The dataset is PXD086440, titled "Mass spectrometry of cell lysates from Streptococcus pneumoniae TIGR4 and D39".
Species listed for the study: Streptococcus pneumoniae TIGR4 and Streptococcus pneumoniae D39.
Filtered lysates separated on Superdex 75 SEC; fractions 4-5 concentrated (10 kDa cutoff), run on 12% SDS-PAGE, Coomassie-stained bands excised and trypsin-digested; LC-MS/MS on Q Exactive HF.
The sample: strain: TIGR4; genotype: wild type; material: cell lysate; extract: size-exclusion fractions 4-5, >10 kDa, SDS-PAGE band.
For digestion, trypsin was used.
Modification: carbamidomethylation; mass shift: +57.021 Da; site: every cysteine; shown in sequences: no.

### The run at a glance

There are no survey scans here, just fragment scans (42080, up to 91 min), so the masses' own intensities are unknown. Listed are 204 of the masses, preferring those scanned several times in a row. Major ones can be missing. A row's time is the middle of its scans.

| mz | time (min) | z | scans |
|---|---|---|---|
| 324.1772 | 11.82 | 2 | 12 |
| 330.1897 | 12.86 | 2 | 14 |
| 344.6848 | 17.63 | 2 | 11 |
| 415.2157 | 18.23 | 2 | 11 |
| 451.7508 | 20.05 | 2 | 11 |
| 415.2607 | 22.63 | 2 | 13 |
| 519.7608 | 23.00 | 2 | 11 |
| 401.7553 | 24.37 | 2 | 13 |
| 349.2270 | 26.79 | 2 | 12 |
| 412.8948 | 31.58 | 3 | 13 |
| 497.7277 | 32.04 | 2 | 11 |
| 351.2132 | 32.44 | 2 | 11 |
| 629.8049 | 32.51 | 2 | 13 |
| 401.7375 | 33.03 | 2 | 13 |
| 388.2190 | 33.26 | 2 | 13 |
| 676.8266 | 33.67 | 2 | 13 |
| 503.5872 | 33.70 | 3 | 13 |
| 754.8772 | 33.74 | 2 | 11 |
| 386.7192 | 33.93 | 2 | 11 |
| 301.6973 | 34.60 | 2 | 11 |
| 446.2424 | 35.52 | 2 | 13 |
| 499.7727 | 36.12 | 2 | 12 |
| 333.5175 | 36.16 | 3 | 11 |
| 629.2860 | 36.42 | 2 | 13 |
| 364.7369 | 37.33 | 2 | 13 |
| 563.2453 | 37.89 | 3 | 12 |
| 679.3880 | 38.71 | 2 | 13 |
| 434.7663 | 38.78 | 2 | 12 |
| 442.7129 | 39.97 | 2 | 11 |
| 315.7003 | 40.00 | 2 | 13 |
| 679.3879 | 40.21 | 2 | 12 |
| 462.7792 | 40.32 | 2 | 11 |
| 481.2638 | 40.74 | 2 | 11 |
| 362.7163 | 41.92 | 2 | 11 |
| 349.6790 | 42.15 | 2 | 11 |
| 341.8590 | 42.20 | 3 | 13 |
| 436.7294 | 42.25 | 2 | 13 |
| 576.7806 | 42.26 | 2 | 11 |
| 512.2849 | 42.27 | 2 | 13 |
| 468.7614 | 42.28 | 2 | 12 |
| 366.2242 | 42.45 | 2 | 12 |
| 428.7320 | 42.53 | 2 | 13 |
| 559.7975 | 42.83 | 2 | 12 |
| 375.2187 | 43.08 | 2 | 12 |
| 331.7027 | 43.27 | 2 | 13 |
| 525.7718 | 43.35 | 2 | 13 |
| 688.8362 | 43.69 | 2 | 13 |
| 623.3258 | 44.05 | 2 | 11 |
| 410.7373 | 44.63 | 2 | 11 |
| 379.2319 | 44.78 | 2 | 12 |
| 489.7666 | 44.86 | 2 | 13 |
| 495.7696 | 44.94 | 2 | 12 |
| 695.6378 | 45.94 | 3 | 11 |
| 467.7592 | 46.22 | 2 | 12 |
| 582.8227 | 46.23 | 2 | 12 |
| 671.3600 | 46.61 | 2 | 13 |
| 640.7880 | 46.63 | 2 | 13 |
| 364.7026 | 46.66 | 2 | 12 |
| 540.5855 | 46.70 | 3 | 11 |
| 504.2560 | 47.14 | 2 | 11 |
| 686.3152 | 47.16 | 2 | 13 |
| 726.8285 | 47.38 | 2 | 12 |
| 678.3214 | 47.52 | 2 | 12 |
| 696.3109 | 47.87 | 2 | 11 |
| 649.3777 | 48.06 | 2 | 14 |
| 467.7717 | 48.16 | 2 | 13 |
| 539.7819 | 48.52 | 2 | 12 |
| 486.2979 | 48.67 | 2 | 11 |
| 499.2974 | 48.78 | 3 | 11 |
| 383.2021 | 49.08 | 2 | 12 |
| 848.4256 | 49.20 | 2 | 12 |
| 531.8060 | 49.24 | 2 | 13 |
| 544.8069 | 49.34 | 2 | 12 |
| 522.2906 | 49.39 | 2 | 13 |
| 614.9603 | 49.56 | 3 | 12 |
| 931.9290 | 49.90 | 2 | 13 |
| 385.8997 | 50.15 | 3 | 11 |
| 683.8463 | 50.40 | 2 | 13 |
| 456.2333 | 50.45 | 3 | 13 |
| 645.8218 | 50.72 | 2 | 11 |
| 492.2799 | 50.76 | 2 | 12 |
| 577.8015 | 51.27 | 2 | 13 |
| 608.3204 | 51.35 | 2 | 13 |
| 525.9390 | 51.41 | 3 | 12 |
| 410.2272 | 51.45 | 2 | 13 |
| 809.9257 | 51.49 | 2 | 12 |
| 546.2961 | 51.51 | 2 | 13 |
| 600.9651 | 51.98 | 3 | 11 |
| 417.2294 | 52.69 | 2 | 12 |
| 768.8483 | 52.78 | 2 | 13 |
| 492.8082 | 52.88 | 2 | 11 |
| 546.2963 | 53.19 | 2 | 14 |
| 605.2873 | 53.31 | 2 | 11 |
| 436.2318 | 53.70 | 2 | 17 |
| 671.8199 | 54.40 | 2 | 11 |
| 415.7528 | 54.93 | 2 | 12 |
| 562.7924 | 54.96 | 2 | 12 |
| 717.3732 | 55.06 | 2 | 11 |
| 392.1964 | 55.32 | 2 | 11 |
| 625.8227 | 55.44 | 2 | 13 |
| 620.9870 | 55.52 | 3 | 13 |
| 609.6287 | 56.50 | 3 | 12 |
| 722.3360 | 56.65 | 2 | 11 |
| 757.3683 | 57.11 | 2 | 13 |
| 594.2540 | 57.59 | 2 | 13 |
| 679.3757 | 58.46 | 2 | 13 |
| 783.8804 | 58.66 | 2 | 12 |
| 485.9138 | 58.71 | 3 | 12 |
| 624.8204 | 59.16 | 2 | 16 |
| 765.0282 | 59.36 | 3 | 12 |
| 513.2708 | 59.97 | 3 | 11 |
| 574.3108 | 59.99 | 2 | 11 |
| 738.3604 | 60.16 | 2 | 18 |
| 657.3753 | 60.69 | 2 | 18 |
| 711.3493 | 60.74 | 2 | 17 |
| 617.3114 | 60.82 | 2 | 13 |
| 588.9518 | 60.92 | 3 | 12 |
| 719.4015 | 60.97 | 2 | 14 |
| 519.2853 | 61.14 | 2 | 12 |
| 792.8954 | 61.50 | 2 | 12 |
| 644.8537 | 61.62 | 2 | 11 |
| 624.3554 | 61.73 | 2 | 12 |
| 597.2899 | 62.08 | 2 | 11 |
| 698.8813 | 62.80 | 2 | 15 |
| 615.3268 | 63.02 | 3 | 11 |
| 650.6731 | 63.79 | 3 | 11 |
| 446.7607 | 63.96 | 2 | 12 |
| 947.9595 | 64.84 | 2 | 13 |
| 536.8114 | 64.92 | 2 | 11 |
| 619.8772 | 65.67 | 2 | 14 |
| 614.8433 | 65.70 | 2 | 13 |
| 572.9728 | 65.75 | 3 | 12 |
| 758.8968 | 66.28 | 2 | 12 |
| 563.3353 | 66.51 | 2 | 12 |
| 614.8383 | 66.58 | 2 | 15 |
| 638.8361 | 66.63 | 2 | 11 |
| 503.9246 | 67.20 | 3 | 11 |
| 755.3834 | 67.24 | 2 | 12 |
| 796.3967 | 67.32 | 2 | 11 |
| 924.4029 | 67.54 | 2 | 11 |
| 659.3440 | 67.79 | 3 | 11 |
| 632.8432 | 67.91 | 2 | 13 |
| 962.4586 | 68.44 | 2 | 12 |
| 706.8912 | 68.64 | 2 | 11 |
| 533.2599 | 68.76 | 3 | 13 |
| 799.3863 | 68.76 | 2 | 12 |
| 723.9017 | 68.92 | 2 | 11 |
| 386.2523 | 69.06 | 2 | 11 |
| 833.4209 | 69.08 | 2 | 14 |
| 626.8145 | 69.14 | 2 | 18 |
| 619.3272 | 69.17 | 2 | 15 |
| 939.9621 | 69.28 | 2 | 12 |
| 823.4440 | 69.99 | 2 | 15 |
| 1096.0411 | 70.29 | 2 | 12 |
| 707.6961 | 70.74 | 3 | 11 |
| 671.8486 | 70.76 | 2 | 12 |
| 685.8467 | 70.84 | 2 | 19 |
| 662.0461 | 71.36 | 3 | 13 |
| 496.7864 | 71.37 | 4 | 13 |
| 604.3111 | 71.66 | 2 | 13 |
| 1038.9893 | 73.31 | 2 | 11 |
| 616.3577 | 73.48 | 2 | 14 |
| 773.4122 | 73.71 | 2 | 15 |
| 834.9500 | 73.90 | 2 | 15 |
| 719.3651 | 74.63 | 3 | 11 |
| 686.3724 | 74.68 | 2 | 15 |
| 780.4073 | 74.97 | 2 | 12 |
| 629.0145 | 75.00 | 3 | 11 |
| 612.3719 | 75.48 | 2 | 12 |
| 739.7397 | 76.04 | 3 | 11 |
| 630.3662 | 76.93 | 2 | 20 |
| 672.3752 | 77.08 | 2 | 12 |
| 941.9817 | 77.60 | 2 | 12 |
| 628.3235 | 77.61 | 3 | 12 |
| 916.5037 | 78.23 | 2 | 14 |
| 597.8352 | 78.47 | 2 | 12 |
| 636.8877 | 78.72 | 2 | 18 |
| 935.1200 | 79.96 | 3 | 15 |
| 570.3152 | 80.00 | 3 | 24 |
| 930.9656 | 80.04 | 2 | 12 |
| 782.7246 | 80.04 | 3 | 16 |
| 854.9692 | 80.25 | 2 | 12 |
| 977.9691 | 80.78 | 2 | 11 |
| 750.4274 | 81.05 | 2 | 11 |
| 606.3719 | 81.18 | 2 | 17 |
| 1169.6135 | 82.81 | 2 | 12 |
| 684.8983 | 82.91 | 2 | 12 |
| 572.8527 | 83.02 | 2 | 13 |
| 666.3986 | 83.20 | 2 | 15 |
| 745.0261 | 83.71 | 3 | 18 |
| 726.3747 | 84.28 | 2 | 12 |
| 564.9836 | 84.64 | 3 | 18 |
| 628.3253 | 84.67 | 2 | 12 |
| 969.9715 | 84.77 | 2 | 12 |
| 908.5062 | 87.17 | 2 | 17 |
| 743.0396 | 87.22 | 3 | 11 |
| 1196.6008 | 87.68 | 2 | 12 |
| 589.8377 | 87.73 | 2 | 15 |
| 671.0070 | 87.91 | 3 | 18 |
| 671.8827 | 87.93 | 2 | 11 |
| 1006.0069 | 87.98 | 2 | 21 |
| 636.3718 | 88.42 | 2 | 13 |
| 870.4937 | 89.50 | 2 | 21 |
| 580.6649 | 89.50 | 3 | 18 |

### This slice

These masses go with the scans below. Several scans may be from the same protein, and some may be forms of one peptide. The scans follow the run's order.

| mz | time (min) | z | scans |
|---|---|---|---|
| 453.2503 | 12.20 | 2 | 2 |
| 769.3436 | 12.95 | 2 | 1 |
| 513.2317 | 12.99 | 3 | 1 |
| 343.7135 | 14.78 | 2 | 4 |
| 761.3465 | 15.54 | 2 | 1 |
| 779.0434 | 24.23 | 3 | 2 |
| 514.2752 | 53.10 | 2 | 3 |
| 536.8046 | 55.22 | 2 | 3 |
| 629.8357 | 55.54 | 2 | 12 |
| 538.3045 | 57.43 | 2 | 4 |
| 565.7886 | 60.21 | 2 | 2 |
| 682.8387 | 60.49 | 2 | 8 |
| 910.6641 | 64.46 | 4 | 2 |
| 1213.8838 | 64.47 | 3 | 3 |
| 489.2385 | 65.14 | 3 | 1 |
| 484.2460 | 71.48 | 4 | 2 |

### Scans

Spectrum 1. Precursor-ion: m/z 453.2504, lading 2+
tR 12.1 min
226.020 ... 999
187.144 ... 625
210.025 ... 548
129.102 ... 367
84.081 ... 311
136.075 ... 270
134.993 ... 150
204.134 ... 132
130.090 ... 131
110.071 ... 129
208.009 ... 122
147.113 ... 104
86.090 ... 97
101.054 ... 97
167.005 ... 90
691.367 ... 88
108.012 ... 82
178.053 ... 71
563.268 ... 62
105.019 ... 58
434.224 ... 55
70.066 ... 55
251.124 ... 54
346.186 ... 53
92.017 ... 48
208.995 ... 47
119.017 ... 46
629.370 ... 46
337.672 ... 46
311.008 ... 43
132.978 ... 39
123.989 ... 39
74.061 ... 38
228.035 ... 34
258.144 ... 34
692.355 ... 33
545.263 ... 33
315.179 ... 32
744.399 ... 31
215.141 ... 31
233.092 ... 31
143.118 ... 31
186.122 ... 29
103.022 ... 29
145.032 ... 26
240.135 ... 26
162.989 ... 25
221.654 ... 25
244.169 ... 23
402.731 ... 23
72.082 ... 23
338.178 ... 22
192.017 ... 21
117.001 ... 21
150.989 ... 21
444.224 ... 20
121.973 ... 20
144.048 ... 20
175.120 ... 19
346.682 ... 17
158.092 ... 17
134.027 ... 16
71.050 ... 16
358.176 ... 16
Interpretation: TIKETEGK
Confidence: 99%
Protein: Chaperone protein DnaK (dnaK, P95829)
Explained peaks: 147.11 y1, 204.13 y2, 434.22 y4, 563.27 y5, 691.37 y6, 346.19 y6 2+, 402.73 y7 2+, 215.14 b2, 129.10 y1-H2O, 545.26 y5-H2O, 337.67 y6-NH3 2+, 74.06 a1, 187.14 a2, 84.08 imm. K-NH3

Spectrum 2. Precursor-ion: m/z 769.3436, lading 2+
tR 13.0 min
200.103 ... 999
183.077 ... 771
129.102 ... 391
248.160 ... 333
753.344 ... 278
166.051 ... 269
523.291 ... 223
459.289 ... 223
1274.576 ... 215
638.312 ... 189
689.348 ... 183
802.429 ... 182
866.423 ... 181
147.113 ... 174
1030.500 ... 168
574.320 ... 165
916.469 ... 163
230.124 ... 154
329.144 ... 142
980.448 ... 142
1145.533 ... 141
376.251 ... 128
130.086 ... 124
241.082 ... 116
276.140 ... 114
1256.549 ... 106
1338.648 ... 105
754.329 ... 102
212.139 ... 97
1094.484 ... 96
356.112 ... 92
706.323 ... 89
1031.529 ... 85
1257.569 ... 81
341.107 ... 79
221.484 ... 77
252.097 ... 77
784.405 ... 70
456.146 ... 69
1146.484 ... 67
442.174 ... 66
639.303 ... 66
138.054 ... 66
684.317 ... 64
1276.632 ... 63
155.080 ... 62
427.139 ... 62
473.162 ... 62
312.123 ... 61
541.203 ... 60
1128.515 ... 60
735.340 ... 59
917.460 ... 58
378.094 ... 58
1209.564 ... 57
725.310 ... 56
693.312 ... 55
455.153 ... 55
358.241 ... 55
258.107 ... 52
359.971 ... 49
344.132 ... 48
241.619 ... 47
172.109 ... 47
Interpretation: AQEDNNLDDM(+15.99)KTK
Confidence: 99%
Protein: Chaperone protein DnaK (dnaK, P95829)
Explained peaks: 147.11 y1, 248.16 y2, 376.25 y3, 523.29 y4, 638.31 y5, 753.34 y6, 866.42 y7, 200.10 b2, 329.14 b3, 129.10 y1-H2O, 130.09 y1-NH3, 358.24 y3-H2O, 459.29 y4-CH4SO, 574.32 y5-CH4SO, 689.35 y6-CH4SO, 735.34 y6-H2O, 802.43 y7-CH4SO, 916.47 y8-CH4SO, 1145.53 y10-CH4SO, 1274.58 y11-CH4SO, 725.31 y12-NH3 2+, 183.08 b2-NH3, 312.12 b3-NH3, 427.14 b4-NH3, 172.11 a2, 258.11 internal QE, 378.09 internal DDM(+15.99), 473.16 internal EDNN

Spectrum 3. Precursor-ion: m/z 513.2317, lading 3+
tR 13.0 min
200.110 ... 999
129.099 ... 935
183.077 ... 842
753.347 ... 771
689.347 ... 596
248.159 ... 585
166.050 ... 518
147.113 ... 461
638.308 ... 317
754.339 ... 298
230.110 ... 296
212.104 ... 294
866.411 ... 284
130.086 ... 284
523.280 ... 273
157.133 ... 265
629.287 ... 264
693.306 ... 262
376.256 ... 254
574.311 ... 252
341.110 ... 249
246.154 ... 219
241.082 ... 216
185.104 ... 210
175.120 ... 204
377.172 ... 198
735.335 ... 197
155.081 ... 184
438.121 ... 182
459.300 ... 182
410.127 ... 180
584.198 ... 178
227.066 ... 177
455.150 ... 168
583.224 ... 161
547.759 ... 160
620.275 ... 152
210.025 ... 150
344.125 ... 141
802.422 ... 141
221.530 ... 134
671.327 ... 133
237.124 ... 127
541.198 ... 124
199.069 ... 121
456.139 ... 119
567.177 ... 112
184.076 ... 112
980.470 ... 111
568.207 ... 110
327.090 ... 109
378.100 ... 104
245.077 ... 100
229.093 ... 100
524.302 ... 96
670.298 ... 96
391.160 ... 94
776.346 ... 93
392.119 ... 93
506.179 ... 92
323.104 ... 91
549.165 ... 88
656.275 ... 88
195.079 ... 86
The same neutral mass as scan 2, in a different charge state and at about the same time. Shared peaks include that scan's y1, y2, y3, y5 and y6.
Interpretation: AQEDNNLDDM(+15.99)KTK
Confidence: 99%
Protein: Chaperone protein DnaK (dnaK, P95829)
Explained peaks: 147.11 y1, 248.16 y2, 376.26 y3, 638.31 y5, 753.35 y6, 377.17 y6 2+, 980.47 y8, 547.76 y9 2+, 130.09 y1-NH3, 689.35 y6-CH4SO, 735.34 y6-H2O, 183.08 b2-NH3, 541.20 b5-NH3

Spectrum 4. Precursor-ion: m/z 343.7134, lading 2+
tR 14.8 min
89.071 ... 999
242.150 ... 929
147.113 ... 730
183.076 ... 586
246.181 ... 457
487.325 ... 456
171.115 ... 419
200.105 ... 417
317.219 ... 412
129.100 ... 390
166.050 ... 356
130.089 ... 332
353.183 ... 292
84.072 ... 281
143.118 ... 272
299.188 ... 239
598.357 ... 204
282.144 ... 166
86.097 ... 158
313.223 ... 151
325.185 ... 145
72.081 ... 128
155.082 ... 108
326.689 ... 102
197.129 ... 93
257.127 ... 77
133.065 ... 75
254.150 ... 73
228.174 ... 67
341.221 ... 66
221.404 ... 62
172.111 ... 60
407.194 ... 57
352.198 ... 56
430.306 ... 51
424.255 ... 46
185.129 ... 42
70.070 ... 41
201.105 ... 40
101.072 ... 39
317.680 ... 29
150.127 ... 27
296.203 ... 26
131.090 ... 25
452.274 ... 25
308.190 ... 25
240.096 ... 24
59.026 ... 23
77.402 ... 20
Interpretation: AQGLAVK
Confidence: 99%
Protein: Chaperone protein DnaK (dnaK, P95829)
Explained peaks: 147.11 y1, 246.18 y2, 317.22 y3, 430.31 y4, 487.33 y5, 308.19 y6 2+, 200.11 b2, 257.13 b3, 130.09 y1-NH3, 598.36 y6-NH3, 183.08 b2-NH3, 240.10 b3-NH3, 352.20 b4-H2O, 353.18 b4-NH3, 172.11 a2, 143.12 internal GL-CO, 171.12 internal GL, 185.13 internal LA, 242.15 internal GLA, 341.22 internal GLAV, 72.08 imm. V, 86.10 imm. L/I, 101.07 imm. Q, 131.09 y1-NH3 isotope

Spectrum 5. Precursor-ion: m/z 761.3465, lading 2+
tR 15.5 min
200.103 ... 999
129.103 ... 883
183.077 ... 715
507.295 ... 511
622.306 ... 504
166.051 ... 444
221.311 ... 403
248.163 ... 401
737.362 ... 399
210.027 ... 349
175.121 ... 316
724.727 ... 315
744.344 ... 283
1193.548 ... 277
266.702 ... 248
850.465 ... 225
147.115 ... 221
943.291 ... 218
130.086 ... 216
Relative to scan 2, the neutral mass is about 15.99 Da lighter. The peaks in common include scan 2's b2, y1 and y2. Moved by the same mass: scan 2's y4 to 507.30, y6 to 737.36.
Interpretation: AQEDNNLDDMKTK
Confidence: 99%
Protein: Chaperone protein DnaK (dnaK, P95829)
Explained peaks: 147.12 y1, 248.16 y2, 507.30 y4, 737.36 y6, 1193.55 y10, 200.10 b2, 129.10 y1-H2O, 130.09 y1-NH3, 183.08 b2-NH3

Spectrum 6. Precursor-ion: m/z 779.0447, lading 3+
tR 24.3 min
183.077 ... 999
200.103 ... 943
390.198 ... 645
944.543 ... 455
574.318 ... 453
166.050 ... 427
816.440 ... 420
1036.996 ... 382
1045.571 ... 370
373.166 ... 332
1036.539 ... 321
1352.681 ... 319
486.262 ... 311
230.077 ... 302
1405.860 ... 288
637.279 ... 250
Interpretation: AQEDNNLDDM(+15.99)KTKLEALNEK
Confidence: 90%
Protein: Chaperone protein DnaK (dnaK, P95829)
Explained peaks: 390.20 y3, 574.32 y5, 816.44 y7, 944.54 y8, 1045.57 y9, 200.10 b2, 373.17 y3-NH3, 486.26 y4-NH3, 183.08 b2-NH3, 230.08 internal DN

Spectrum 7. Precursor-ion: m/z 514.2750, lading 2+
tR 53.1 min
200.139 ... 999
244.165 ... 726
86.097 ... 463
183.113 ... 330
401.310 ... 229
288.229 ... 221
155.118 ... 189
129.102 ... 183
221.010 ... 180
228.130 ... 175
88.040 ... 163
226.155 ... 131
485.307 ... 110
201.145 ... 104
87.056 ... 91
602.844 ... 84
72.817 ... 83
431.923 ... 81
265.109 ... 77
Interpretation: NLADEAGLPK
Confidence: 45%
Runners-up: NLADEAGIPK 45%
The sequence fits with Ile and with Leu.
Protein: Autolysin (lytA, P06653)
Explained peaks under the best match: 244.17 y2, 485.31 y5, 228.13 b2, 129.10 y1-H2O, 226.16 y2-H2O, 87.06 a1, 200.14 a2, 86.10 imm. L/I, 88.04 imm. D, 201.15 a2 isotope

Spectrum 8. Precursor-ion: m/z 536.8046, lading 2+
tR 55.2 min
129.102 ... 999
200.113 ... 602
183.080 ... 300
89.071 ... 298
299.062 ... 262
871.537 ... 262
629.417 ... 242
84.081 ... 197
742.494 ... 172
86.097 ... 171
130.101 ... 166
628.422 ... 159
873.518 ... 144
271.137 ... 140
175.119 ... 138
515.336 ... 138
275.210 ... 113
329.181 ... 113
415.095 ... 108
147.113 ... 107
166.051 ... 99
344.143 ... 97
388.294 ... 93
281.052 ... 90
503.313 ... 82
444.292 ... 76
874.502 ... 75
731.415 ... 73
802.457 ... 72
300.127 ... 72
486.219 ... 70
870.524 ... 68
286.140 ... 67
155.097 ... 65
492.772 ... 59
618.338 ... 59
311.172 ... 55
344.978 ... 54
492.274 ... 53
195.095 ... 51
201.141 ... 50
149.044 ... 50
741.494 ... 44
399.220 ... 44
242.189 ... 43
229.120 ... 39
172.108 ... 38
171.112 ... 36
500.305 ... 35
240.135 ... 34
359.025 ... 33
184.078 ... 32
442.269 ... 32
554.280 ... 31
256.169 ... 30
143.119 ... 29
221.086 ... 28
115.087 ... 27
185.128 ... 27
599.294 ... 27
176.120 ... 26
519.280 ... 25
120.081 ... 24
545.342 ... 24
Interpretation: AQAALDDLKK
Confidence: 99%
Protein: Chaperone protein DnaK (dnaK, P95829)
Explained peaks: 147.11 y1, 275.21 y2, 388.29 y3, 503.31 y4, 618.34 y5, 731.42 y6, 802.46 y7, 873.52 y8, 271.14 b3, 129.10 y1-H2O, 492.27 y9-H2O 2+, 492.77 y9-NH3 2+, 172.11 a2, 84.08 imm. K-NH3, 86.10 imm. L/I

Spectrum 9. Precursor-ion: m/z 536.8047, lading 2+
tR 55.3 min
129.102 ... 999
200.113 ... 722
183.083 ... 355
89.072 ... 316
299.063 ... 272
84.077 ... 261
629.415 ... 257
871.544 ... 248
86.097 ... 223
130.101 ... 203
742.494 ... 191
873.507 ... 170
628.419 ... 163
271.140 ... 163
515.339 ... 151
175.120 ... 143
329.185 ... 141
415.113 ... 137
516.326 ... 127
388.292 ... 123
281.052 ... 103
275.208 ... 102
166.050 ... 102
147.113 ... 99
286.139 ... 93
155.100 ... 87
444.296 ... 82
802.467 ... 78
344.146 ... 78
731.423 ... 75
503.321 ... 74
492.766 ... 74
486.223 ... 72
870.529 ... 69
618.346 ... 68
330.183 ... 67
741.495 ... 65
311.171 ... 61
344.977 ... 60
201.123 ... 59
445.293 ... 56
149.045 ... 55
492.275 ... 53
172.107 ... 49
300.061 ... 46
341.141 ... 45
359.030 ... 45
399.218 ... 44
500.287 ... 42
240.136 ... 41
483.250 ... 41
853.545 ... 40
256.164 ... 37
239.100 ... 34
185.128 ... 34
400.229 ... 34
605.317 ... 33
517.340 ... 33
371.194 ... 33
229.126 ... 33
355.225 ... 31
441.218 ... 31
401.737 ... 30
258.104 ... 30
Same precursor as scan 8 and at about the same time. The peaks in common include scan 8's y1, y2, y3, y4, y5, y6, y7 and y8.
Interpretation: AQAALDDLKK
Confidence: 99%
Protein: Chaperone protein DnaK (dnaK, P95829)
Explained peaks: 147.11 y1, 275.21 y2, 388.29 y3, 503.32 y4, 618.35 y5, 731.42 y6, 802.47 y7, 401.74 y7 2+, 873.51 y8, 271.14 b3, 129.10 y1-H2O, 492.28 y9-H2O 2+, 172.11 a2, 86.10 imm. L/I

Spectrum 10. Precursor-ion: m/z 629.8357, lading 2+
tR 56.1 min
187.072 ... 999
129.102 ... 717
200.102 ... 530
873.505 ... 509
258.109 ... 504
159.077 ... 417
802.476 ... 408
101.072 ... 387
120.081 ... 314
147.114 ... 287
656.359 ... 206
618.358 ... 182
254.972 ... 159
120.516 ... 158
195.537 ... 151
Against scan 9, this peptide measures about 186.06 Da heavier. Recurring here: scan 9's y1, y5, y7 and y8.
Interpretation: DAAQAALDDLKK
Confidence: 99%
Protein: Chaperone protein DnaK (dnaK, P95829)
Explained peaks: 147.11 y1, 618.36 y5, 802.48 y7, 873.51 y8, 187.07 b2, 258.11 b3, 129.10 y1-H2O, 159.08 a2, 200.10 internal AQ, 101.07 imm. Q

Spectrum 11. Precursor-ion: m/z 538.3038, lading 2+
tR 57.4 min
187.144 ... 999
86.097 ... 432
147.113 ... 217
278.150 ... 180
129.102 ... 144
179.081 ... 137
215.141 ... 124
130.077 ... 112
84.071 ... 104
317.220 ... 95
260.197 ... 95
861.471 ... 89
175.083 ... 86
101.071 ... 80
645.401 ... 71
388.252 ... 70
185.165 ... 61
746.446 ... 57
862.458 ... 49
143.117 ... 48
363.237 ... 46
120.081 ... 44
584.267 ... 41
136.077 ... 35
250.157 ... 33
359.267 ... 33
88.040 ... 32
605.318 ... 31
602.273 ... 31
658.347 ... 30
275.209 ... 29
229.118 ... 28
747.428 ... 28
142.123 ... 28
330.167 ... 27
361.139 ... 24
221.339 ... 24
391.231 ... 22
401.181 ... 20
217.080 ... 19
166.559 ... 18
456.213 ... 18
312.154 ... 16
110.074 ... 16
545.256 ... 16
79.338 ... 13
Interpretation: TLDTGSLAGIK
Confidence: 99%
Protein: Autolysin (lytA, P06653)
Explained peaks: 147.11 y1, 260.20 y2, 317.22 y3, 388.25 y4, 645.40 y7, 746.45 y8, 861.47 y9, 215.14 b2, 330.17 b3, 129.10 y1-H2O, 312.15 b3-H2O, 187.14 a2, 229.12 internal LD, 361.14 internal DTGS, 86.10 imm. L/I, 88.04 imm. D

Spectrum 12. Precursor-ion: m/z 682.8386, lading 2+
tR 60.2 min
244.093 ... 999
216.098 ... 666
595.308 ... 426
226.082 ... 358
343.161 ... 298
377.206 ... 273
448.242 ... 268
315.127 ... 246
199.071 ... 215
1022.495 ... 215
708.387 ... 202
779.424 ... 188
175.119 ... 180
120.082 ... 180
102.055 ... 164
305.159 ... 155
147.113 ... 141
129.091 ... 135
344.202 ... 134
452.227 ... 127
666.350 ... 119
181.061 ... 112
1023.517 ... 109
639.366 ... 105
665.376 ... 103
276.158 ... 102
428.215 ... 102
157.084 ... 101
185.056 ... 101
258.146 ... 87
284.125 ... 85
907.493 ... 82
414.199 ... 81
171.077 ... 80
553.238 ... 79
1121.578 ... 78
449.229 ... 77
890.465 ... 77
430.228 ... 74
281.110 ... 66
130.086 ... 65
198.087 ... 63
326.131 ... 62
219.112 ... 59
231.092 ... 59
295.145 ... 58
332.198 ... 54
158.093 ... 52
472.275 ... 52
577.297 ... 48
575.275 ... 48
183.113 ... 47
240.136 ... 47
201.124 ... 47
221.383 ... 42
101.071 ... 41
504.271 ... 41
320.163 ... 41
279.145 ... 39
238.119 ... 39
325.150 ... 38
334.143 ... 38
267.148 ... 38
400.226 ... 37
Interpretation: NEVDQAIFATEK
Confidence: 99%
Protein: Chaperone protein DnaK (dnaK, P95829)
Explained peaks: 147.11 y1, 276.16 y2, 377.21 y3, 448.24 y4, 595.31 y5, 708.39 y6, 779.42 y7, 907.49 y8, 1022.50 y9, 1121.58 y10, 244.09 b2, 343.16 b3, 130.09 y1-NH3, 258.15 y2-H2O, 430.23 y4-H2O, 577.30 y5-H2O, 890.47 y8-NH3, 226.08 b2-H2O, 325.15 b3-H2O, 326.13 b3-NH3, 216.10 a2, 219.11 internal FA, 315.13 internal DQA, 320.16 internal FAT, 332.20 internal AIF, 414.20 internal VDQA, 428.22 internal DQAI, 101.07 imm. Q, 102.06 imm. E, 120.08 imm. F

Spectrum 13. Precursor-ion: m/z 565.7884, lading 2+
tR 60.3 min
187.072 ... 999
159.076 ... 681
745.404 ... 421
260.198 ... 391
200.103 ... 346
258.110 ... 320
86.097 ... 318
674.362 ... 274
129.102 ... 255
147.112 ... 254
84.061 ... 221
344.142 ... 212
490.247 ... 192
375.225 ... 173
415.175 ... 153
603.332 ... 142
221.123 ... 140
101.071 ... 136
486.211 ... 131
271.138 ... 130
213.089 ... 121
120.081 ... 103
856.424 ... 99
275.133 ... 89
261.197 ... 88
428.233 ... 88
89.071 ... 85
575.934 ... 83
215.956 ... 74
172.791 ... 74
Relative to scan 10, the neutral mass is about 128.09 Da lighter. Shared peaks include scan 10's b2, b3 and y1. Shifted by that mass: scan 10's y8 to 745.40 (y7 here).
Interpretation: DAAQAALDDLK
Confidence: 99%
Protein: Chaperone protein DnaK (dnaK, P95829)
Explained peaks: 147.11 y1, 260.20 y2, 375.23 y3, 490.25 y4, 603.33 y5, 674.36 y6, 745.40 y7, 187.07 b2, 258.11 b3, 129.10 y1-H2O, 428.23 y8-H2O 2+, 159.08 a2, 200.10 internal AQ, 271.14 internal AAQ, 344.14 internal LDD, 86.10 imm. L/I, 101.07 imm. Q

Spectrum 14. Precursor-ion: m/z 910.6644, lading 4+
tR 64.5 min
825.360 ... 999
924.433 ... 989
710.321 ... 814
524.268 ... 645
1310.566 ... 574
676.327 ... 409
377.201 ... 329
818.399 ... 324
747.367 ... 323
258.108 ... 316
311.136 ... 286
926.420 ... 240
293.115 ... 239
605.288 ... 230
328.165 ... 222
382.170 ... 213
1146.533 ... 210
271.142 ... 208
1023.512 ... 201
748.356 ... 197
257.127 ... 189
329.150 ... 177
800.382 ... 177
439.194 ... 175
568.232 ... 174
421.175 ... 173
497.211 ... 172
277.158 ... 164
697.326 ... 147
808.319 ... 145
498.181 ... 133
Interpretation: LYEQAAAAQQAQEGAEGAQATGNAGDDVVDGEFTEK
Confidence: 90%
Protein: Chaperone protein DnaK (dnaK, P95829)
Explained peaks: 377.20 y3, 524.27 y4, 710.32 y6, 825.36 y7, 924.43 y8, 1023.51 y9, 1310.57 y12, 277.16 b2, 605.29 b5, 676.33 b6, 747.37 b7, 818.40 b8, 800.38 b8-H2O, 258.11 internal EQ

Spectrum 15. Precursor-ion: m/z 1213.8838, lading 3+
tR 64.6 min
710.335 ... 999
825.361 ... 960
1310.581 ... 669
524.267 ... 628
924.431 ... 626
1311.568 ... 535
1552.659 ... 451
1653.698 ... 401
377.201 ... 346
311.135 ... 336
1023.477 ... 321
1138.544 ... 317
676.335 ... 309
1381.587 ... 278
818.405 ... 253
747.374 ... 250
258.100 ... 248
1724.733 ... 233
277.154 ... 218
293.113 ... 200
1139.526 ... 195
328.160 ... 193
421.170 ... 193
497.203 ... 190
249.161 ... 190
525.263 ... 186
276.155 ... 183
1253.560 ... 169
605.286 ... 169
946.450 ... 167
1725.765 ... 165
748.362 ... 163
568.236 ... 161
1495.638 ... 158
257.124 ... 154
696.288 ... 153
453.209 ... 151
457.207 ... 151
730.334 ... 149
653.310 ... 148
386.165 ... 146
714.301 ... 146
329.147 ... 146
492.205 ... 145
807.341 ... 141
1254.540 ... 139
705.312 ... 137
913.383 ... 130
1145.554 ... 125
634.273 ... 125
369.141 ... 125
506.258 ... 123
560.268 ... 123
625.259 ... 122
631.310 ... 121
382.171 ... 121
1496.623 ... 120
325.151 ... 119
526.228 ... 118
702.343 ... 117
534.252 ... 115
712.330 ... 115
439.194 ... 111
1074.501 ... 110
The same neutral mass as scan 14, in a different charge state and at about the same time. Recurring here: that scan's b7, b8, y3, y4, y6, y7, y8 and y12.
Interpretation: LYEQAAAAQQAQEGAEGAQATGNAGDDVVDGEFTEK
Confidence: 99%
Protein: Chaperone protein DnaK (dnaK, P95829)
Explained peaks: 276.16 y2, 377.20 y3, 524.27 y4, 653.31 y5, 710.34 y6, 825.36 y7, 924.43 y8, 1138.54 y10, 1253.56 y11, 1310.58 y12, 1381.59 y13, 1495.64 y14, 1552.66 y15, 1653.70 y16, 1724.73 y17, 277.15 b2, 534.25 b4, 605.29 b5, 676.34 b6, 747.37 b7, 818.41 b8, 946.45 b9, 1074.50 b10, 1145.55 b11, 506.26 y4-H2O, 807.34 y7-H2O, 730.33 b7-NH3, 249.16 a2, 257.12 internal QQ, 293.11 internal YE, 328.16 internal AQQ, 386.17 internal AQEG, 421.17 internal YEQ, 492.21 internal YEQA

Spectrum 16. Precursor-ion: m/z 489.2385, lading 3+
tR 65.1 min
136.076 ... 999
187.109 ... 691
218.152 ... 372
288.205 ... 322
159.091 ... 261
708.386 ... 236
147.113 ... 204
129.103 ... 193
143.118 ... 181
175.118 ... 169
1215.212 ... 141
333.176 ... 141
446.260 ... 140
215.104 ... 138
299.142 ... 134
Interpretation: YKDTWYYLDAK
Confidence: 90%
Protein: Autolysin (lytA, P06653)
Explained peaks: 147.11 y1, 218.15 y2, 333.18 y3, 446.26 y4, 129.10 y1-H2O, 136.08 imm. Y, 159.09 imm. W

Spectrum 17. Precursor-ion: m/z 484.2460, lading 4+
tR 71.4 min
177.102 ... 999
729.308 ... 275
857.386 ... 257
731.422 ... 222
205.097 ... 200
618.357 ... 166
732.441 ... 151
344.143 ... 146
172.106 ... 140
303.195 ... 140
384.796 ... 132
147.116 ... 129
Interpretation: GFDAERDAAQAALDDLKK
Confidence: 60%
Runners-up: something else 40%
Protein: Chaperone protein DnaK (dnaK, P95829), if the peptide is right
Explained peaks: 618.36 y5, 731.42 y6, 205.10 b2, 177.10 a2, 344.14 internal LDD

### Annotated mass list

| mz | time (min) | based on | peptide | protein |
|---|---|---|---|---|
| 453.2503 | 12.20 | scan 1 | TIKETEGK | dnaK |
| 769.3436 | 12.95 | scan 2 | AQEDNNLDDM(+15.99)KTK | dnaK |
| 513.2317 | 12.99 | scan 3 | AQEDNNLDDM(+15.99)KTK | dnaK |
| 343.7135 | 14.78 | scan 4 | AQGLAVK | dnaK |
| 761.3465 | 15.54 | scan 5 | AQEDNNLDDMKTK | dnaK |
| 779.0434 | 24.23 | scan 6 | AQEDNNLDDM(+15.99)KTKLEALNEK | dnaK |
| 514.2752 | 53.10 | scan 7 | NLADEAGLPK (I or L uncertain) | lytA |
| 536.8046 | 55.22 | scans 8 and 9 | AQAALDDLKK | dnaK |
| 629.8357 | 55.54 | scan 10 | DAAQAALDDLKK | dnaK |
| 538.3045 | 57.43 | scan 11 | TLDTGSLAGIK | lytA |
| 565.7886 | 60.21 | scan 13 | DAAQAALDDLK | dnaK |
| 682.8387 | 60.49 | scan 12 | NEVDQAIFATEK | dnaK |
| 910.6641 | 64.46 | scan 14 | LYEQAAAAQQAQEGAEGAQATGNAGDDVVDGEFTEK | dnaK |
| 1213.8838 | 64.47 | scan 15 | LYEQAAAAQQAQEGAEGAQATGNAGDDVVDGEFTEK | dnaK |
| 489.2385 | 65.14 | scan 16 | YKDTWYYLDAK | lytA |
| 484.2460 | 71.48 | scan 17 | GFDAERDAAQAALDDLKK (uncertain) | dnaK, if the peptide is right |

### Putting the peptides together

- Scans 1, 2, 3, 4, 5, 6, 8, 9, 10, 12, 13, 14 and 15: 9 peptides of Chaperone protein DnaK (dnaK, P95829). These scans cover residues 507-526 and 533-607 of its 607 residues. Scan 17 may belong here too.
- Scans 7, 11 and 16: 3 peptides of Autolysin (lytA, P06653). These scans cover residues 111-131 and 264-274 of its 318 residues.